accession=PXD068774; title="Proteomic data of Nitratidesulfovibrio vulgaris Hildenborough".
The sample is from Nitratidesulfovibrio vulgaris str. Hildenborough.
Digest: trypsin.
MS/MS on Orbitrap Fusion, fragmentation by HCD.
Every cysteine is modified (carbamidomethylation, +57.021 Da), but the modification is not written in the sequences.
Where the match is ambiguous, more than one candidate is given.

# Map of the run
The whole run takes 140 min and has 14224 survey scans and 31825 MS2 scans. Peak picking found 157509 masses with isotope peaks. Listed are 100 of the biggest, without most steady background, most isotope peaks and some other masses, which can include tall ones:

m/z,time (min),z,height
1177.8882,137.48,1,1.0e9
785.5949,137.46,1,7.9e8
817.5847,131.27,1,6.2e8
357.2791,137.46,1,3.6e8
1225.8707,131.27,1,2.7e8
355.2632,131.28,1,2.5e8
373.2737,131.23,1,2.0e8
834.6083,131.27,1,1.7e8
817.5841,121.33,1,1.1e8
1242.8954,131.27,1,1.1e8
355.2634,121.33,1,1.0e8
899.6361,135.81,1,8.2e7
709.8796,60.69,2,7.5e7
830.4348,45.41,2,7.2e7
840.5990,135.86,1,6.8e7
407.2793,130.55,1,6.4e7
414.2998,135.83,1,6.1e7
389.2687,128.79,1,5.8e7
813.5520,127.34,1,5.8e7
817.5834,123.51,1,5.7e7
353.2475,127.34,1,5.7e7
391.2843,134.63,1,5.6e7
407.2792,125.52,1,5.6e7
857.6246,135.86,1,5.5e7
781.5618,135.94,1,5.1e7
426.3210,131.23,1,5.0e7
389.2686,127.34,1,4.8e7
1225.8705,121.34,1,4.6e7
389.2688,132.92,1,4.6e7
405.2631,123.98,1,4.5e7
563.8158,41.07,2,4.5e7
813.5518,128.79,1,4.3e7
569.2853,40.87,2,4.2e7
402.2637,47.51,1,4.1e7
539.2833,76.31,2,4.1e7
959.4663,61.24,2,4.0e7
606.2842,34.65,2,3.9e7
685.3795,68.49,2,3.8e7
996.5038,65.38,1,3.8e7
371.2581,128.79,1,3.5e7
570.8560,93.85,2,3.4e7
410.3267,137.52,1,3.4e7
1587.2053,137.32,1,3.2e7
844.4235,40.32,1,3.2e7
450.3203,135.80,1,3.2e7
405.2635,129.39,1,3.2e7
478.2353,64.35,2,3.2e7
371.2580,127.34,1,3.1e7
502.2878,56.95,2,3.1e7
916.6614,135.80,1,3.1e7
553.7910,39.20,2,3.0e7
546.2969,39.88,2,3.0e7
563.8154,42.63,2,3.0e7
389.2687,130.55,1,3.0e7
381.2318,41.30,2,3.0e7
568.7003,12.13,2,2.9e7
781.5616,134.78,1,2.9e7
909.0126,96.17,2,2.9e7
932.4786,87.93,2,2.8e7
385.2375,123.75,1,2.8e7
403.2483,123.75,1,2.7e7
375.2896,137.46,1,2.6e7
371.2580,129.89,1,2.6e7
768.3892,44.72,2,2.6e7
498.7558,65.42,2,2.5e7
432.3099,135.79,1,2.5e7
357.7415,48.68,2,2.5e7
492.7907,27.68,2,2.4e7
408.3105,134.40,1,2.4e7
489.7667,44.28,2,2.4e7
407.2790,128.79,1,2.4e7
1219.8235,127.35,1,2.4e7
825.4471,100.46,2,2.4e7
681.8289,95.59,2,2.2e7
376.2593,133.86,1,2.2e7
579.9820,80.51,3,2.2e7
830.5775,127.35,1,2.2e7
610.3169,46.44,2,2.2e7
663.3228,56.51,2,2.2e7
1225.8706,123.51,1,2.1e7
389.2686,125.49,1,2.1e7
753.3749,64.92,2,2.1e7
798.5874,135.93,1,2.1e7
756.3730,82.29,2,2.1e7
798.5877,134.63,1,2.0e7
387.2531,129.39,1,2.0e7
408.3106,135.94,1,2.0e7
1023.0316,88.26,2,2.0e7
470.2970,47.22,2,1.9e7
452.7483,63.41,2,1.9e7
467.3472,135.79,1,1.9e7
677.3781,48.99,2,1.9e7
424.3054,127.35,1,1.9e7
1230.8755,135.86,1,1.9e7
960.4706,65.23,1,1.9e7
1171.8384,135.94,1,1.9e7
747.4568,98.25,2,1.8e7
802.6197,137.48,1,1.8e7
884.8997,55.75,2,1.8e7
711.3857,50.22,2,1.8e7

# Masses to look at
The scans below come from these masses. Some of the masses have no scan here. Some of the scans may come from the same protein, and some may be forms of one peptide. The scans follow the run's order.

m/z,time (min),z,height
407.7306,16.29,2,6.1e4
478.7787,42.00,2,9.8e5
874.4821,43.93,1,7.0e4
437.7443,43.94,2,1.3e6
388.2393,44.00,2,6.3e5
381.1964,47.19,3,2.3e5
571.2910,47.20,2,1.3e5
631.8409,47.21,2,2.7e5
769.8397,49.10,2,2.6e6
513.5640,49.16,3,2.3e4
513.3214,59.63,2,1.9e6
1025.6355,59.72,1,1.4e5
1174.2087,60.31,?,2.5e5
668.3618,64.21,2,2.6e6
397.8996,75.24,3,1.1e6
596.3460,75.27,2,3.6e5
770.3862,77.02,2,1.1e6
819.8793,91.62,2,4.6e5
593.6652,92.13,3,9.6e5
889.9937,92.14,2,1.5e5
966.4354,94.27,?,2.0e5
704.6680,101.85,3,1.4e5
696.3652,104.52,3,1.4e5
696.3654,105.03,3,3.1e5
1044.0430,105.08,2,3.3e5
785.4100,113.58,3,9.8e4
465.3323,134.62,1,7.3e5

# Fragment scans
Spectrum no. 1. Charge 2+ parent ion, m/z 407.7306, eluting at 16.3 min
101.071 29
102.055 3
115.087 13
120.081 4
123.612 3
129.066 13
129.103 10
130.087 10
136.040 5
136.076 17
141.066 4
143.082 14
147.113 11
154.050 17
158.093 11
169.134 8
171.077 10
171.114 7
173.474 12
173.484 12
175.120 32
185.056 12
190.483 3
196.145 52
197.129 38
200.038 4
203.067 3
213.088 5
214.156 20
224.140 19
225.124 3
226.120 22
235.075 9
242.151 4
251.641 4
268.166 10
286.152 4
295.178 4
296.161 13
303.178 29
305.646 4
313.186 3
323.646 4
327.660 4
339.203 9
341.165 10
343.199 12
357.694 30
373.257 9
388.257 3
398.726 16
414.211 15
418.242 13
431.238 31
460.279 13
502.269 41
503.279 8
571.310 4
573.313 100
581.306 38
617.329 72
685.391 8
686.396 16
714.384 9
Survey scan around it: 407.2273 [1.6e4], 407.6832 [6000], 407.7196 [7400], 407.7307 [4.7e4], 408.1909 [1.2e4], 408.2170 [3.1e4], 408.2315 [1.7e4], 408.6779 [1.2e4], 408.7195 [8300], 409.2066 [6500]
Peak labels:
m/z 175.120: y1 +R
m/z 303.178: y3 +GA
m/z 431.238: y4 +Q
m/z 251.641: y5^2+ +A
m/z 573.313: y6 +A
m/z 686.396: y7 +L
m/z 242.151: b2 +QL
m/z 313.186: b3 +A
m/z 158.093: y1-17
m/z 286.152: y3-17
m/z 414.211: y4-17
m/z 224.140: b2-18
m/z 225.124: b2-17
m/z 295.178: b3-18
m/z 296.161: b3-17
m/z 101.071: a1
m/z 214.156: a2
m/z 398.726: precursor-18^2+
m/z 115.087: internal-AA-28
m/z 129.066: internal-GA
m/z 143.082: internal-AA
Best hit: QLAAQGAR 99%
From: glycogen phosphorylase (DVU_2349, Q729K1)

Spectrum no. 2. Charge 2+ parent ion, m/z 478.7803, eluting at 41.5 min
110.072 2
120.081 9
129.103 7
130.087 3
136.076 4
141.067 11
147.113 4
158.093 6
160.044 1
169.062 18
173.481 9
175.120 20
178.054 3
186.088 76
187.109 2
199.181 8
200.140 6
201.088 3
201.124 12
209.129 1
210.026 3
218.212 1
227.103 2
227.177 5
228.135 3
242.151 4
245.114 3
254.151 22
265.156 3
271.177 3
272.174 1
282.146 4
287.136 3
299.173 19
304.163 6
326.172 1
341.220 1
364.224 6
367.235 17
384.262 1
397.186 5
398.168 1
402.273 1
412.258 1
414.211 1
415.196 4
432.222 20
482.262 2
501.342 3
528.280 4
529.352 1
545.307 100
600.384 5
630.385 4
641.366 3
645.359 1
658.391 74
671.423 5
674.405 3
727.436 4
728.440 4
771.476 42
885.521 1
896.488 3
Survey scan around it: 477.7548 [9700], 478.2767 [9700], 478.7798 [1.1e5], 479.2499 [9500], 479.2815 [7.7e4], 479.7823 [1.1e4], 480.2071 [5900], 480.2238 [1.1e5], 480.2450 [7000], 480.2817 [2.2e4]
Peak labels:
m/z 175.120: y1 +R
m/z 304.163: y2 +E
m/z 432.222: y3 +Q
m/z 545.307: y4 +L
m/z 658.391: y5 +L
m/z 771.476: y6 +L
m/z 885.521: y7 +N
m/z 186.088: b2 +AN
m/z 299.173: b3 +L
m/z 412.258: b4 +L
m/z 287.136: y2-17
m/z 414.211: y3-18
m/z 415.196: y3-17
m/z 528.280: y4-17
m/z 641.366: y5-17
m/z 169.062: b2-17
m/z 282.146: b3-17
m/z 158.093: a2
m/z 271.177: a3
m/z 384.262: a4
m/z 199.181: internal-LL-28
m/z 200.140: internal-NL-28
m/z 227.177: internal-LL
m/z 228.135: internal-NL
m/z 242.151: internal-LQ
m/z 341.220: internal-NLL
Best hit: ANLLLQER 99%
From: glycogen phosphorylase (DVU_2349, Q729K1)
Another precursor seems to contribute: DIPEVVGVK (2+, m/z 478.28): y1 147.113, b3 326.172, y4 402.273, y5 501.342, y6 630.385, y7 727.436

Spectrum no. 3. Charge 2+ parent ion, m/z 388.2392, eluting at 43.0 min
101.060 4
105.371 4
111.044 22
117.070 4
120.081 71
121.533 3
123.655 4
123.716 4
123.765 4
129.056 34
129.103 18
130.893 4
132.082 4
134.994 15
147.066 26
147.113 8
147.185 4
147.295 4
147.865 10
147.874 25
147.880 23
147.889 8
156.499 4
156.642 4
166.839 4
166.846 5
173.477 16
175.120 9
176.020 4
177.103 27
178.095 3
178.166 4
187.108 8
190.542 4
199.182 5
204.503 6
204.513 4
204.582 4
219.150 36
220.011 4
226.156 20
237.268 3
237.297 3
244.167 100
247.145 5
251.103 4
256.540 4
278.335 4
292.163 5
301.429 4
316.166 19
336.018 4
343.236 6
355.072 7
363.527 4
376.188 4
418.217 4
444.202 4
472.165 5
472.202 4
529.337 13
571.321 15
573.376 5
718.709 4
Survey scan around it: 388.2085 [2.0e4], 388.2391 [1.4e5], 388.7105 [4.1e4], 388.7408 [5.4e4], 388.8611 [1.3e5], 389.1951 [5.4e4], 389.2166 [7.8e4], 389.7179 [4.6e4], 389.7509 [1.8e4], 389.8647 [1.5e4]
Peak labels:
m/z 147.113: y1 +K
m/z 244.167: y2 +P
m/z 343.236: y3 +V
m/z 529.337: y5 +SV
m/z 247.145: b2 +VF
m/z 129.103: y1-18
m/z 226.156: y2-18
m/z 316.166: b3-18
m/z 219.150: a2
m/z 120.081: imm(F)
Best hit: VFSVVPK 90%
From: glycogen phosphorylase (DVU_2349, Q729K1)

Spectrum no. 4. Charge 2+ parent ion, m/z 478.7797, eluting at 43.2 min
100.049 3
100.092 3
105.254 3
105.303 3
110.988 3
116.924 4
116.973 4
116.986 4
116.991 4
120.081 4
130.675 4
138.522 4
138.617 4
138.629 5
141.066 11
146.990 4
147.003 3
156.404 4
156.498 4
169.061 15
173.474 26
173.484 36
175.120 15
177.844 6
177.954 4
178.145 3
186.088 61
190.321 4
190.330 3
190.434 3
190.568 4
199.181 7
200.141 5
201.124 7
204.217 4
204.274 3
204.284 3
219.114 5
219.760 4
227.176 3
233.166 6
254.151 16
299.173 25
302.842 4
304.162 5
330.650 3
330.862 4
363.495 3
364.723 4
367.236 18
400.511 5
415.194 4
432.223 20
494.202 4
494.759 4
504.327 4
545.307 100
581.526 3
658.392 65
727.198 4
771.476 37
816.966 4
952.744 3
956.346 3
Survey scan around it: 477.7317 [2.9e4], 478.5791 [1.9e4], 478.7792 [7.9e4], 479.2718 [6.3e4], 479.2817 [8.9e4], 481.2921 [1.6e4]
The same precursor as scan 2, but 2 min later. Shared peaks include that scan's b2, b3, y1, y2, y3, y4, y5 and y6.
Peak labels:
m/z 175.120: y1 +R
m/z 304.162: y2 +E
m/z 432.223: y3 +Q
m/z 545.307: y4 +L
m/z 658.392: y5 +L
m/z 771.476: y6 +L
m/z 186.088: b2 +AN
m/z 299.173: b3 +L
m/z 415.194: y3-17
m/z 169.061: b2-17
m/z 199.181: internal-LL-28
m/z 227.176: internal-LL
Best hit: ANLLLQER 99%
From: glycogen phosphorylase (DVU_2349, Q729K1)

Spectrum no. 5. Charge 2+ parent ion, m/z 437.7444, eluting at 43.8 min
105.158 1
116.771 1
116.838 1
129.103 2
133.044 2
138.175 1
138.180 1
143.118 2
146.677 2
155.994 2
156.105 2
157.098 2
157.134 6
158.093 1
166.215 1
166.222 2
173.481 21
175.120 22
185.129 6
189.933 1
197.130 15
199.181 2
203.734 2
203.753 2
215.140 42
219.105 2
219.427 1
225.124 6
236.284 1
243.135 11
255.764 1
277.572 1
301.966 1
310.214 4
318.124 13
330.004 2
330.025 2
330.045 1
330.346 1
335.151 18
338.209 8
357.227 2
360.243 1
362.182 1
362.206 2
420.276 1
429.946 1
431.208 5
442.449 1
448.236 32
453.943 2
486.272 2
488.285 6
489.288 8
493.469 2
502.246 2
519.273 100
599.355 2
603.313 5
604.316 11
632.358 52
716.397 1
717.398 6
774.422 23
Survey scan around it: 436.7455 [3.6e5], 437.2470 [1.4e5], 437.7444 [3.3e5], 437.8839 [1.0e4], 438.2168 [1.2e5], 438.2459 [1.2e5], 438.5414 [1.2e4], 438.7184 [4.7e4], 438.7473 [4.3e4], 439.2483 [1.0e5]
Peak labels:
m/z 175.120: y1 +R
m/z 335.151: y2 +C
m/z 448.236: y3 +L
m/z 519.273: y4 +A
m/z 632.358: y5 +I
m/z 243.135: b2 +EL
m/z 158.093: y1-17
m/z 318.124: y2-17
m/z 431.208: y3-17
m/z 502.246: y4-17
m/z 225.124: b2-18
m/z 338.209: b3-18
m/z 215.140: a2
m/z 157.134: internal-IA-28
m/z 185.129: internal-IA
m/z 133.044: imm(C(cam))
Best hit: ELIALCR 99%
From: glycogen phosphorylase (DVU_2349, Q729K1)

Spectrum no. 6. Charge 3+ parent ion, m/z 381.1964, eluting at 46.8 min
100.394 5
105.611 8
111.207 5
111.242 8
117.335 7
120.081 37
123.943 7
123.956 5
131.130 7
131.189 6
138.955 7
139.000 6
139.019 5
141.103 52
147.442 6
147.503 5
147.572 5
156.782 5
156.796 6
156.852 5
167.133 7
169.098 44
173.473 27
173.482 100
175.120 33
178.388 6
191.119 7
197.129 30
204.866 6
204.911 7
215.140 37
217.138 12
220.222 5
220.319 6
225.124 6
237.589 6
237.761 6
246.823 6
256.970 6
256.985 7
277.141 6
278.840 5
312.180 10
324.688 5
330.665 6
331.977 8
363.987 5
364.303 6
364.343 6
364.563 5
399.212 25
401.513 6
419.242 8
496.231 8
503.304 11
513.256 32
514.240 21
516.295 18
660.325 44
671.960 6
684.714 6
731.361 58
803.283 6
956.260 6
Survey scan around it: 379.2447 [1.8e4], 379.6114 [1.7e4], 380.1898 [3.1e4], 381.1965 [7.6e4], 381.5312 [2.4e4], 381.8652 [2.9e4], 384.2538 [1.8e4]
Peak labels:
m/z 175.120: y1 +R
m/z 312.180: y2 +H
m/z 399.212: y3 +S
m/z 513.256: y4 +N
m/z 660.325: y5 +F
m/z 330.665: y5^2+
m/z 731.361: y6 +A
m/z 496.231: y4-17
m/z 225.124: b2-18
m/z 215.140: a2
m/z 120.081: imm(F)
Best hit: ELAPAFNSHR 99%
From: glycogen phosphorylase (DVU_2349, Q729K1)

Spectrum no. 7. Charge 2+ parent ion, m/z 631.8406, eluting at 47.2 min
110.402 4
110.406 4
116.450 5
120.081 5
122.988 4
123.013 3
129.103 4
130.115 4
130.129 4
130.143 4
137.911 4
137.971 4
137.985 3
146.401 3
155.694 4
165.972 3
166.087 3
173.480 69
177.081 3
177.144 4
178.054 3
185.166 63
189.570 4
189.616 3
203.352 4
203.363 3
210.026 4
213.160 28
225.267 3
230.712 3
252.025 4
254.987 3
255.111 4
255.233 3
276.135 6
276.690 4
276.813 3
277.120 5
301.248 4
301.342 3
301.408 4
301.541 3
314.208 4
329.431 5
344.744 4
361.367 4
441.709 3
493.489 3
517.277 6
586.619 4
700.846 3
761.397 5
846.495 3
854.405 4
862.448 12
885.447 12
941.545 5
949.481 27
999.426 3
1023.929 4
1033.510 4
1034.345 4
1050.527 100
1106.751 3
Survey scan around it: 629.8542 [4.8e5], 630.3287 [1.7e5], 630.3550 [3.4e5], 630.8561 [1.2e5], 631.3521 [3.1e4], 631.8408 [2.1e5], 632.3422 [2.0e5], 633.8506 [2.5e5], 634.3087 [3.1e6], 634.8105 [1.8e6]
Peak labels:
m/z 166.087: y1 +F
m/z 761.397: y6
m/z 862.448: y7 +T
m/z 949.481: y8 +S
m/z 1050.527: y9 +T
m/z 213.160: b2 +LV
m/z 314.208: b3 +T
m/z 276.135: y2-18
m/z 277.120: y2-17
m/z 185.166: a2
m/z 120.081: imm(F)
Best hit: LVTSTDRPVQF 99%
From: glycogen phosphorylase (DVU_2349, Q729K1)

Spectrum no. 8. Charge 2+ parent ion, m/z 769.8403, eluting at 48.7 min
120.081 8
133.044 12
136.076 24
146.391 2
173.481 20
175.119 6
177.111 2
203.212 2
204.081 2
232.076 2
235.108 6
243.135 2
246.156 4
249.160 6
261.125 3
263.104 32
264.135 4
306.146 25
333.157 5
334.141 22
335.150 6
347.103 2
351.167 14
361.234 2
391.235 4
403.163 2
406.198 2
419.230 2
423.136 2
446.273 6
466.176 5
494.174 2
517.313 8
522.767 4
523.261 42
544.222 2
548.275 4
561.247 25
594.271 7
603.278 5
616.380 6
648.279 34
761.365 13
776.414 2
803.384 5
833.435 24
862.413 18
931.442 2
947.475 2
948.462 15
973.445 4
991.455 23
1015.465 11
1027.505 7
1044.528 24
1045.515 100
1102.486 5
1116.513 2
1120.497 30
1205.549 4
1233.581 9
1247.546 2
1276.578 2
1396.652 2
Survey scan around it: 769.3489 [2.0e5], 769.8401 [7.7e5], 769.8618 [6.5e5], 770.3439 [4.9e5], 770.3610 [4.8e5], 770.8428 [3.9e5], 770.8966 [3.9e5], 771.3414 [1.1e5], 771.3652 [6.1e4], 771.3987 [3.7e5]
Peak labels:
m/z 175.119: y1 +R
m/z 803.384: y6
m/z 1015.465: y8 +PD
m/z 1116.513: y9 +T
m/z 1247.546: y10 +M
m/z 264.135: a2
m/z 136.076: imm(Y)
Best hit: QYMTPDGWQQER 90%
From: glycogen phosphorylase (DVU_2349, Q729K1)
Another precursor seems to contribute: AAYIEETLSPECR (2+, m/z 769.86): b3 306.146, y2 335.150, b4 419.230, b5 548.275, y4 561.247, y5 648.279, y6 761.365, y7 862.413, y8 991.455, y9 1120.497, y10 1233.581, y11 1396.652

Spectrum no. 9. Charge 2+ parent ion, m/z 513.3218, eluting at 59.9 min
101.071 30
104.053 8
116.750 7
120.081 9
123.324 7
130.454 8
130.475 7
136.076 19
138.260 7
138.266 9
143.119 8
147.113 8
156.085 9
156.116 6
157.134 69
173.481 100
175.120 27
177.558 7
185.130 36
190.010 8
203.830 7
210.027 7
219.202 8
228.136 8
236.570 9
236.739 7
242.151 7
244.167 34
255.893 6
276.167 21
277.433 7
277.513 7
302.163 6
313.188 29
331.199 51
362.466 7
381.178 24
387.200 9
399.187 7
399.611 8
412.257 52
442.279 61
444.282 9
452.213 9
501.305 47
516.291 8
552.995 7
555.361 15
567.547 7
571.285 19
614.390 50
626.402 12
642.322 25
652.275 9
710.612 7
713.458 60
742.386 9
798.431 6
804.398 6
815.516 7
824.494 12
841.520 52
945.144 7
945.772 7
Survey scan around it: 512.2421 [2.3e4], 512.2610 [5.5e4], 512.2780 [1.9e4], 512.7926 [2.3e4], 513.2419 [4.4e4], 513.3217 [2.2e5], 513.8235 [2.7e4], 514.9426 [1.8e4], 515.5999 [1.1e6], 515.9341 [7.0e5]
Peak labels:
m/z 147.113: y1 +K
m/z 244.167: y2 +P
m/z 331.199: y3 +S
m/z 444.282: y4 +I
m/z 501.305: y5 +G
m/z 614.390: y6 +L
m/z 713.458: y7 +V
m/z 841.520: y8 +Q
m/z 185.130: b2 +AL
m/z 313.188: b3 +Q
m/z 412.257: b4 +V
m/z 242.151: y5-18^2+
m/z 824.494: y8-17
m/z 157.134: a2
m/z 228.136: internal-QV
m/z 101.071: imm(Q)
Best hit: ALQVLGISPK 99%
From: glycogen phosphorylase (DVU_2349, Q729K1)

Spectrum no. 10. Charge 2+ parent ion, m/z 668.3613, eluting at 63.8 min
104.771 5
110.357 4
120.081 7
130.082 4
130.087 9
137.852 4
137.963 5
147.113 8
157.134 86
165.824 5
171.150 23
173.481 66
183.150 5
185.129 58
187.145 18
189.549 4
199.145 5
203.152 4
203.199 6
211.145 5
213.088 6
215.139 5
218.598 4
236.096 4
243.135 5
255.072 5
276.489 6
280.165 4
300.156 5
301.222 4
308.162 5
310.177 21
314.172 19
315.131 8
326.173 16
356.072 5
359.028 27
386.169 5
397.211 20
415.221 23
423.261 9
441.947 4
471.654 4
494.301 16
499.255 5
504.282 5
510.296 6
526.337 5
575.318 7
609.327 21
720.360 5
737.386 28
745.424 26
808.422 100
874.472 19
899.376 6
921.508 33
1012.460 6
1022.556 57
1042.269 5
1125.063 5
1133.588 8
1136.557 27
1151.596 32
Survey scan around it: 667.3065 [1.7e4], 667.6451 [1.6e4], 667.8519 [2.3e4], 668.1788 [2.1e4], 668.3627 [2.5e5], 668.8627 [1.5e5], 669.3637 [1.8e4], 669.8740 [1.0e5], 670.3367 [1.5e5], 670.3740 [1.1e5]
Peak labels:
m/z 147.113: y1 +K
m/z 310.177: y2 +Y
m/z 423.261: y3 +L
m/z 494.301: y4 +A
m/z 609.327: y5 +D
m/z 737.386: y6 +Q
m/z 808.422: y7 +A
m/z 921.508: y8 +L
m/z 1022.556: y9 +T
m/z 1151.596: y10 +E
m/z 185.129: b2 +AL
m/z 314.172: b3 +E
m/z 415.221: b4 +T
m/z 130.087: y1-17
m/z 720.360: y6-17
m/z 1133.588: y10-18
m/z 397.211: b4-18
m/z 510.296: b5-18
m/z 157.134: a2
m/z 187.145: internal-TL-28
m/z 215.139: internal-TL
m/z 243.135: internal-LE
m/z 300.156: internal-DAL
m/z 315.131: internal-AQD
m/z 386.169: internal-AQDA
Best hit: ALETLAQDALYK 99%
From: glycogen phosphorylase (DVU_2349, Q729K1)

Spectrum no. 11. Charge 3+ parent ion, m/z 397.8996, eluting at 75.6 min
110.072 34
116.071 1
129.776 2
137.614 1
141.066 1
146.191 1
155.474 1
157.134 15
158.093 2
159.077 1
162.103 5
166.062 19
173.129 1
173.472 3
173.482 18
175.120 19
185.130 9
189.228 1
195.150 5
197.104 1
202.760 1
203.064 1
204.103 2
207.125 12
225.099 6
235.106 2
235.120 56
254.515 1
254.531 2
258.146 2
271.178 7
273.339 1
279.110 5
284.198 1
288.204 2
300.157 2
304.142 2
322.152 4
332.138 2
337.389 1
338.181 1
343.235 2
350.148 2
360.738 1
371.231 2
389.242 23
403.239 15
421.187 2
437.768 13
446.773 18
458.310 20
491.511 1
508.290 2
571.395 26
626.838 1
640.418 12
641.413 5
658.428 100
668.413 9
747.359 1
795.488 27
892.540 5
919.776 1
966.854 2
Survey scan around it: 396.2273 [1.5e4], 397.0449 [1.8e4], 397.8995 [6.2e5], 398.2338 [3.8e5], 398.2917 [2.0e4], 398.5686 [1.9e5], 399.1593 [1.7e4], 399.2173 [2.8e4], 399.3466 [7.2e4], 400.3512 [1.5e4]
Peak labels:
m/z 175.120: y1 +R
m/z 288.204: y2 +I
m/z 458.310: y4 +GL
m/z 571.395: y5 +L
m/z 658.428: y6 +S
m/z 795.488: y7 +H
m/z 892.540: y8 +P
m/z 446.773: y8^2+
m/z 185.130: b2 +LA
m/z 300.157: b3 +D
m/z 158.093: y1-17
m/z 271.178: y2-17
m/z 640.418: y6-18
m/z 389.242: y7-18^2+
m/z 437.768: y8-18^2+
m/z 157.134: a2
m/z 197.104: internal-HS-28
m/z 207.125: internal-PH-28
m/z 225.099: internal-HS
m/z 235.120: internal-PH
m/z 258.146: internal-SLG
m/z 284.198: internal-LGL
m/z 304.142: internal-PHS-18
m/z 322.152: internal-PHS
m/z 338.181: internal-HSL
m/z 350.148: internal-DPH
m/z 371.231: internal-SLGL
m/z 421.187: internal-ADPH
m/z 110.072: imm(H)
Best hit: LADPHSLGLIR 99%
From: glycogen phosphorylase (DVU_2349, Q729K1)

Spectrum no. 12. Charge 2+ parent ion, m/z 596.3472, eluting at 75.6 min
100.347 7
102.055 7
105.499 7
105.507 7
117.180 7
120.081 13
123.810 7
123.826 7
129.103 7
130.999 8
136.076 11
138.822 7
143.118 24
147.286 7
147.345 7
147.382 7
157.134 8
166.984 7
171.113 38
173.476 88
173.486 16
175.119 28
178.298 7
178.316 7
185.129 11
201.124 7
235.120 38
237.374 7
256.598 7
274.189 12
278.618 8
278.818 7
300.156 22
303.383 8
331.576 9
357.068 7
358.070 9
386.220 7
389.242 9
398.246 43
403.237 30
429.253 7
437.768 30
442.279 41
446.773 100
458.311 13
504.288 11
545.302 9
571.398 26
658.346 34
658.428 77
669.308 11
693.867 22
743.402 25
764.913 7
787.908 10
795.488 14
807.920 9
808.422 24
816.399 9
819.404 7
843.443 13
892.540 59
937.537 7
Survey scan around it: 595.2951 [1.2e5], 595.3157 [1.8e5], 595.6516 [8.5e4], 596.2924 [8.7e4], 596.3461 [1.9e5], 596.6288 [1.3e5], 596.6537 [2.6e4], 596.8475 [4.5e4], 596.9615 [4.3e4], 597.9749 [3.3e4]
Same neutral mass as scan 11, in a different charge state and at about the same time. The peaks in common include scan 11's b3, y1, y4, y5, y6, y7, y8 and y8^2+.
Peak labels:
m/z 175.119: y1 +R
m/z 458.311: y4 +GLI
m/z 571.398: y5 +L
m/z 658.428: y6 +S
m/z 795.488: y7 +H
m/z 398.246: y7^2+
m/z 892.540: y8 +P
m/z 446.773: y8^2+
m/z 504.288: y9^2+ +D
m/z 185.129: b2 +LA
m/z 300.156: b3 +D
m/z 389.242: y7-18^2+
m/z 437.768: y8-18^2+
m/z 157.134: a2
Best hit: LADPHSLGLIR 99%
From: glycogen phosphorylase (DVU_2349, Q729K1)

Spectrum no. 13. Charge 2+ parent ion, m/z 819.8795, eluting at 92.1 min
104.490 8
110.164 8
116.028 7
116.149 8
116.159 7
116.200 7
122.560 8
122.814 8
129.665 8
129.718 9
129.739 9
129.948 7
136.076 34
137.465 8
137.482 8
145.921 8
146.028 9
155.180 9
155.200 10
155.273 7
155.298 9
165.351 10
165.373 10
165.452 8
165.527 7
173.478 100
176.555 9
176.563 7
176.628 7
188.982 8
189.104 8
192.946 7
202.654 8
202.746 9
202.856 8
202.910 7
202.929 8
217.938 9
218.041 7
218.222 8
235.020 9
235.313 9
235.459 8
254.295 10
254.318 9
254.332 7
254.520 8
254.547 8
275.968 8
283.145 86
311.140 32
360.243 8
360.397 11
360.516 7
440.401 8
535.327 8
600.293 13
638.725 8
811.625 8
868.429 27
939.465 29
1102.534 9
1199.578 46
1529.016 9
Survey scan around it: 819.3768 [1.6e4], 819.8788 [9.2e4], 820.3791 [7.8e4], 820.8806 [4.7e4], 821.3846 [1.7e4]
Peak labels:
m/z 535.327: y5
m/z 868.429: y8 +SDM
m/z 939.465: y9 +A
m/z 1102.534: y10 +Y
m/z 1199.578: y11 +P
m/z 600.293: y11^2+
m/z 311.140: b2 +YF
m/z 283.145: a2
m/z 136.076: imm(Y)
Best hit: YFEPYASDMGLAFK 90%
From: glycogen phosphorylase (DVU_2349, Q729K1)

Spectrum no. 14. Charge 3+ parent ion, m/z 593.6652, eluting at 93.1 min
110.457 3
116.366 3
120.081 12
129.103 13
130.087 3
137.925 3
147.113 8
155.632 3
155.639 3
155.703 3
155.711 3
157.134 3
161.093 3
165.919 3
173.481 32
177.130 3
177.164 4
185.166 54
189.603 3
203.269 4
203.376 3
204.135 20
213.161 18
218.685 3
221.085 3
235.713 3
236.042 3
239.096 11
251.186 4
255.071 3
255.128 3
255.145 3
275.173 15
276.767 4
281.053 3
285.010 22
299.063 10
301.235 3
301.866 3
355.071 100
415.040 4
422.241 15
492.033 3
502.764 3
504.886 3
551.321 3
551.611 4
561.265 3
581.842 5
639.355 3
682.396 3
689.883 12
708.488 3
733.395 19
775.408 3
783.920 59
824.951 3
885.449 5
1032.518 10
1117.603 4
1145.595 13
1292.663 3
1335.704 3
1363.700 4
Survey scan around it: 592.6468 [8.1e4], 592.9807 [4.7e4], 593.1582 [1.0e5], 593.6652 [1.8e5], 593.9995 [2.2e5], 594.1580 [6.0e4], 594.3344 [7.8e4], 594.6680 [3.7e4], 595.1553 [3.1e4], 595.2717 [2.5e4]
Peak labels:
m/z 147.113: y1 +K
m/z 204.135: y2 +G
m/z 275.173: y3 +A
m/z 422.241: y4 +F
m/z 682.396: y6 +FI
m/z 581.842: y10^2+
m/z 639.355: y11^2+ +D
m/z 689.883: y12^2+ +T
m/z 733.395: y13^2+ +S
m/z 783.920: y14^2+ +T
m/z 213.161: b2 +LV
m/z 129.103: y1-18
m/z 130.087: y1-17
m/z 775.408: y14-17^2+
m/z 185.166: a2
m/z 120.081: imm(F)
Best hit: LVTSTDRPVQFIFAGK 99%
From: glycogen phosphorylase (DVU_2349, Q729K1)

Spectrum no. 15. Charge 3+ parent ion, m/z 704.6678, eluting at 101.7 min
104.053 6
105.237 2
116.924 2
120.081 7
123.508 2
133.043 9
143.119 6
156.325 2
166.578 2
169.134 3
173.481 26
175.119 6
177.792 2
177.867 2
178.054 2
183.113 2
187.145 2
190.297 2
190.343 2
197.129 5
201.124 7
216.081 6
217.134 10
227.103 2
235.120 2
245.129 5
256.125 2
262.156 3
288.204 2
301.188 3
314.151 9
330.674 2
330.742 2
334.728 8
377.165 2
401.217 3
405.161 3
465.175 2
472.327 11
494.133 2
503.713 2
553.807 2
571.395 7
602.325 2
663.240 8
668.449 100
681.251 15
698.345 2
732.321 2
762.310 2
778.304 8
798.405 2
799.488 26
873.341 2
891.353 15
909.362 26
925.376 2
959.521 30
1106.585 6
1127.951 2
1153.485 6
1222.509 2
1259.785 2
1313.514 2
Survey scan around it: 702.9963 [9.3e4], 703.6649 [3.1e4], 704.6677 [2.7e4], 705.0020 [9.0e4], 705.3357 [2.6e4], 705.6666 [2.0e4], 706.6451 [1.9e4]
Peak labels:
m/z 175.119: y1 +R
m/z 288.204: y2 +L
m/z 472.327: y4 +LA
m/z 571.395: y5 +V
m/z 668.449: y6 +P
m/z 334.728: y6^2+
m/z 799.488: y7 +M
m/z 959.521: y8 +C
m/z 1106.585: y9 +F
m/z 602.325: y10^2+ +P
m/z 909.362: b8
m/z 503.713: b9^2+ +P
m/z 1153.485: b10 +F
m/z 1313.514: b11 +C
m/z 762.310: b7-18
m/z 891.353: b8-18
m/z 201.124: a2
m/z 169.134: internal-VP-28
m/z 197.129: internal-VP
m/z 217.134: internal-PF-28
m/z 227.103: internal-EP
m/z 235.120: internal-PH
m/z 245.129: internal-PF
m/z 405.161: internal-PFC
m/z 465.175: internal-PHDD
m/z 681.251: internal-PHDDSE
m/z 732.321: internal-PFCMPV
m/z 104.053: imm(M)
m/z 120.081: imm(F)
m/z 133.043: imm(C(cam))
Best hit: EVPHDDSEPFCMPVLALR 99%
From: glycogen phosphorylase (DVU_2349, Q729K1)

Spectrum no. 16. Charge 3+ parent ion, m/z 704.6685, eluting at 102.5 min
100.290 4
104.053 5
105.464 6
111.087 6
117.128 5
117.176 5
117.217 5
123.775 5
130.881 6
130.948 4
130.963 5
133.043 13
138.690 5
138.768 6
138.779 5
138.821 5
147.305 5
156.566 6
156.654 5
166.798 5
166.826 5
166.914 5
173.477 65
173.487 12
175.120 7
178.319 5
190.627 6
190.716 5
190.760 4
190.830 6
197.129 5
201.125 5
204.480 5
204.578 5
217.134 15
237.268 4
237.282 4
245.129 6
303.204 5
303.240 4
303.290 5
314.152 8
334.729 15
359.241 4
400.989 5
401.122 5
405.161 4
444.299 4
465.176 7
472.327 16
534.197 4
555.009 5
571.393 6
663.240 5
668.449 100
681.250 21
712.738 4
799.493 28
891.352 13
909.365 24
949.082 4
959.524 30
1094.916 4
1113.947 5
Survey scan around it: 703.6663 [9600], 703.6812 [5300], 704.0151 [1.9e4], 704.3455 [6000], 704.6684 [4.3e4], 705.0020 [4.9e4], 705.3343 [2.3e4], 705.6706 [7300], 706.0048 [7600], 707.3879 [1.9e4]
Same precursor as scan 15. Recurring here: scan 15's b8, y1, y4, y5, y6, y6^2+, y7 and y8.
Peak labels:
m/z 175.120: y1 +R
m/z 359.241: y3 +AL
m/z 472.327: y4 +L
m/z 571.393: y5 +V
m/z 668.449: y6 +P
m/z 334.729: y6^2+
m/z 799.493: y7 +M
m/z 959.524: y8 +C
m/z 909.365: b8
m/z 891.352: b8-18
m/z 201.125: a2
m/z 197.129: internal-VP
m/z 217.134: internal-PF-28
m/z 245.129: internal-PF
m/z 405.161: internal-PFC
m/z 465.176: internal-PHDD
m/z 681.250: internal-PHDDSE
m/z 104.053: imm(M)
m/z 133.043: imm(C(cam))
Best hit: EVPHDDSEPFCMPVLALR 90%
From: glycogen phosphorylase (DVU_2349, Q729K1)

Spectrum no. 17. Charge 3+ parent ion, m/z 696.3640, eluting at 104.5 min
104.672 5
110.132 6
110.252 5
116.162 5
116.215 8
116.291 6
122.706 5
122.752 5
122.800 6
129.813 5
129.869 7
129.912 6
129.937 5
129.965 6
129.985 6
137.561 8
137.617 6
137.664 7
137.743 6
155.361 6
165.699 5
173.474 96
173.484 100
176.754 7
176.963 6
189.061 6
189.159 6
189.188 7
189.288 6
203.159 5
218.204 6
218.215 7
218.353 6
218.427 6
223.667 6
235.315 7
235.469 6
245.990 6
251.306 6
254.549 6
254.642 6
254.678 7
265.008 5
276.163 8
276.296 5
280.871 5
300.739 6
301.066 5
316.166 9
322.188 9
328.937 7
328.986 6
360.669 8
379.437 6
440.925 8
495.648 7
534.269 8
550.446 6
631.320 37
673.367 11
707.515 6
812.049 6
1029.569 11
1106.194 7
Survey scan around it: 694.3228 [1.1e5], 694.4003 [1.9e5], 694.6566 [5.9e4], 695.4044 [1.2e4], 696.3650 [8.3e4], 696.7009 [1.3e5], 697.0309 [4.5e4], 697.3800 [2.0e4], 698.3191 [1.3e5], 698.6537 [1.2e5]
Peak labels:
m/z 322.188: y2 +FR
m/z 534.269: y4 +PD
m/z 631.320: y5 +P
m/z 316.166: y5^2+
m/z 1029.569: b9
Best hit: VPLYLLDTNIAENPPDFR 60%; or something unlisted 40%
From: glycogen phosphorylase (DVU_2349, Q729K1), if the peptide is right

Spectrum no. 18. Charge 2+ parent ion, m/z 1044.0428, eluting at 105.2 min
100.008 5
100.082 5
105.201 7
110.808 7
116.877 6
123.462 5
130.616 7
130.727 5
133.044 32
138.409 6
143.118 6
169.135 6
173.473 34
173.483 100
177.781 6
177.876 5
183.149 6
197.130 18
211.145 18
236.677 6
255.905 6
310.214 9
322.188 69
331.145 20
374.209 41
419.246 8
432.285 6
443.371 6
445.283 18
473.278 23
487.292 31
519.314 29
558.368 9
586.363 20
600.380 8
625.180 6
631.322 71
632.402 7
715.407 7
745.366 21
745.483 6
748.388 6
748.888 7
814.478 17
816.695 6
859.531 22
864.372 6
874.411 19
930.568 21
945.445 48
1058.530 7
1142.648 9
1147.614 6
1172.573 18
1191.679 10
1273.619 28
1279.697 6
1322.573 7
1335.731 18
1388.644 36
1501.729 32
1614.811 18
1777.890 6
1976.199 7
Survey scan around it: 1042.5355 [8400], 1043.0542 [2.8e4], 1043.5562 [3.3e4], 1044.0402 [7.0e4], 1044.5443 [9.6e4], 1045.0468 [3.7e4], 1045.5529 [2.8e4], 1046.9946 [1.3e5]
Peak labels:
m/z 322.188: y2 +FR
m/z 631.322: y5 +PPD
m/z 745.366: y6 +N
m/z 874.411: y7 +E
m/z 945.445: y8 +A
m/z 1058.530: y9 +I
m/z 1172.573: y10 +N
m/z 1273.619: y11 +T
m/z 1388.644: y12 +D
m/z 1501.729: y13 +L
m/z 1614.811: y14 +L
m/z 1777.890: y15 +Y
m/z 197.130: b2 +VP
m/z 310.214: b3 +L
m/z 473.278: b4 +Y
m/z 586.363: b5 +L
m/z 814.478: b7 +LD
m/z 1142.648: b10 +TNI
m/z 169.135: a2
m/z 445.283: a4
m/z 558.368: a5
m/z 183.149: internal-PL-28
m/z 211.145: internal-PL
m/z 374.209: internal-PLY
m/z 487.292: internal-PLYL
m/z 600.380: internal-PLYLL
m/z 715.407: internal-PLYLLD
Best hit: VPLYLLDTNIAENPPDFR 99%
From: glycogen phosphorylase (DVU_2349, Q729K1)

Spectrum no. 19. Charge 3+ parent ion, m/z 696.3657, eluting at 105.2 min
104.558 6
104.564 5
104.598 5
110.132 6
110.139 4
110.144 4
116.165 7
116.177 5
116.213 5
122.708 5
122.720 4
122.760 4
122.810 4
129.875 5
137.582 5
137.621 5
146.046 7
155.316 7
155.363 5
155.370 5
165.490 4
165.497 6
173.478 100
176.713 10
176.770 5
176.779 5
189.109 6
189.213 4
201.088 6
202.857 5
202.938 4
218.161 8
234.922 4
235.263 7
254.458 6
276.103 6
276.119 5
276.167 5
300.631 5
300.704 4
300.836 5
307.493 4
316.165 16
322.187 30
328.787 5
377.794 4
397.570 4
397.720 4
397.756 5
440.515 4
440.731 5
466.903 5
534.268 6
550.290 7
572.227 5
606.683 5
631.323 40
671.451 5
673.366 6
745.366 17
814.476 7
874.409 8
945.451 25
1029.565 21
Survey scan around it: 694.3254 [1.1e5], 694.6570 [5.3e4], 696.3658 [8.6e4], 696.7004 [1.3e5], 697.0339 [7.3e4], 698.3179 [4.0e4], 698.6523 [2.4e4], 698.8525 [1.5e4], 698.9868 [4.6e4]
The same neutral mass as scan 18, at another charge and at about the same time. The peaks in common include scan 18's b7, y2, y5, y6, y7 and y8.
Peak labels:
m/z 322.187: y2 +FR
m/z 534.268: y4 +PD
m/z 631.323: y5 +P
m/z 316.165: y5^2+
m/z 745.366: y6 +N
m/z 874.409: y7 +E
m/z 945.451: y8 +A
m/z 814.476: b7
m/z 1029.565: b9 +TN
Best hit: VPLYLLDTNIAENPPDFR 90%
From: glycogen phosphorylase (DVU_2349, Q729K1)

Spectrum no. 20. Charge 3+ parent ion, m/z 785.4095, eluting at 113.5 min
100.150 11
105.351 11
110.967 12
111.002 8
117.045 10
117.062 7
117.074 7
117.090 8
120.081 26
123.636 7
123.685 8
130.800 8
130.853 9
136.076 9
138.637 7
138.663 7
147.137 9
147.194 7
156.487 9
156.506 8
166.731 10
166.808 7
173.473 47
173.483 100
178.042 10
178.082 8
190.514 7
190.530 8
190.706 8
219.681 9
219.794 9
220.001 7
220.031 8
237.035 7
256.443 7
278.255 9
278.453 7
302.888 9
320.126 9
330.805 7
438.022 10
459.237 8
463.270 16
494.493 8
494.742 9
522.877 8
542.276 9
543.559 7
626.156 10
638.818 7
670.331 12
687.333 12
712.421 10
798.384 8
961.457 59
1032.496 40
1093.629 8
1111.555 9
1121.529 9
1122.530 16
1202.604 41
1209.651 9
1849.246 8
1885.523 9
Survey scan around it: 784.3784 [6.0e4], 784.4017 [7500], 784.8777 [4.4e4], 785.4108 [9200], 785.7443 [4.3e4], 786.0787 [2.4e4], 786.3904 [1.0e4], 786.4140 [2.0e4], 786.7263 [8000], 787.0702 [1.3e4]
Peak labels:
m/z 542.276: y4
m/z 670.331: y5 +Q
m/z 798.384: y6 +Q
m/z 961.457: y7 +Y
m/z 1032.496: y8 +A
m/z 1202.604: y10 +GI
m/z 687.333: b7
m/z 1209.651: b13
m/z 120.081: imm(F)
m/z 136.076: imm(Y)
Best hit: SASDLNVPLAAIGIAYQQGYFR 90%
From: glycogen phosphorylase (DVU_2349, Q729K1)

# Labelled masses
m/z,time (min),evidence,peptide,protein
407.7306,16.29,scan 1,QLAAQGAR,glycogen phosphorylase (Q729K1)
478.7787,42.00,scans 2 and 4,ANLLLQER,glycogen phosphorylase (Q729K1)
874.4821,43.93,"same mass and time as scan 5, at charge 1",ELIALCR,glycogen phosphorylase (Q729K1)
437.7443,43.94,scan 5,ELIALCR,glycogen phosphorylase (Q729K1)
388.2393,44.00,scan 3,VFSVVPK,glycogen phosphorylase (Q729K1)
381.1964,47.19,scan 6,ELAPAFNSHR,glycogen phosphorylase (Q729K1)
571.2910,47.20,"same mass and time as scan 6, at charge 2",ELAPAFNSHR,glycogen phosphorylase (Q729K1)
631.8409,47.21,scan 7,LVTSTDRPVQF,glycogen phosphorylase (Q729K1)
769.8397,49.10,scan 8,QYMTPDGWQQER,glycogen phosphorylase (Q729K1)
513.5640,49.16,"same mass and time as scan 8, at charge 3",QYMTPDGWQQER,glycogen phosphorylase (Q729K1)
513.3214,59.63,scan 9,ALQVLGISPK,glycogen phosphorylase (Q729K1)
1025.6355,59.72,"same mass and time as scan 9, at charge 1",ALQVLGISPK,glycogen phosphorylase (Q729K1)
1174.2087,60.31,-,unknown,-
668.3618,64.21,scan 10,ALETLAQDALYK,glycogen phosphorylase (Q729K1)
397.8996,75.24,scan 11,LADPHSLGLIR,glycogen phosphorylase (Q729K1)
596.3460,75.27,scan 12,LADPHSLGLIR,glycogen phosphorylase (Q729K1)
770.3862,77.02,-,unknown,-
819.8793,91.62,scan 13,YFEPYASDMGLAFK,glycogen phosphorylase (Q729K1)
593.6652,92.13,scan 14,LVTSTDRPVQFIFAGK,glycogen phosphorylase (Q729K1)
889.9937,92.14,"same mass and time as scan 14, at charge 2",LVTSTDRPVQFIFAGK,glycogen phosphorylase (Q729K1)
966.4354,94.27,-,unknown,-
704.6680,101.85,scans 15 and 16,EVPHDDSEPFCMPVLALR,glycogen phosphorylase (Q729K1)
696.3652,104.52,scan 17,VPLYLLDTNIAENPPDFR (uncertain),"glycogen phosphorylase (Q729K1), if the peptide is right"
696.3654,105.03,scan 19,VPLYLLDTNIAENPPDFR,glycogen phosphorylase (Q729K1)
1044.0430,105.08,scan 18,VPLYLLDTNIAENPPDFR,glycogen phosphorylase (Q729K1)
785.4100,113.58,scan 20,SASDLNVPLAAIGIAYQQGYFR,glycogen phosphorylase (Q729K1)
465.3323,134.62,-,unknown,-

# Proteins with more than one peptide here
- Scans 1, 2, 3, 4, 5, 6, 7, 8, 9, 10, 11, 12, 13, 14, 15, 16, 18, 19 and 20: 15 peptides of glycogen phosphorylase (DVU_2349, Q729K1). These scans cover residues 6-12, 65-76, 138-171, 216-233, 261-270, 332-345, 353-370, 476-483, 513-520, 526-541, 555-561, 691-700 and 841-851 of its 855 residues. Scan 17 may belong here too.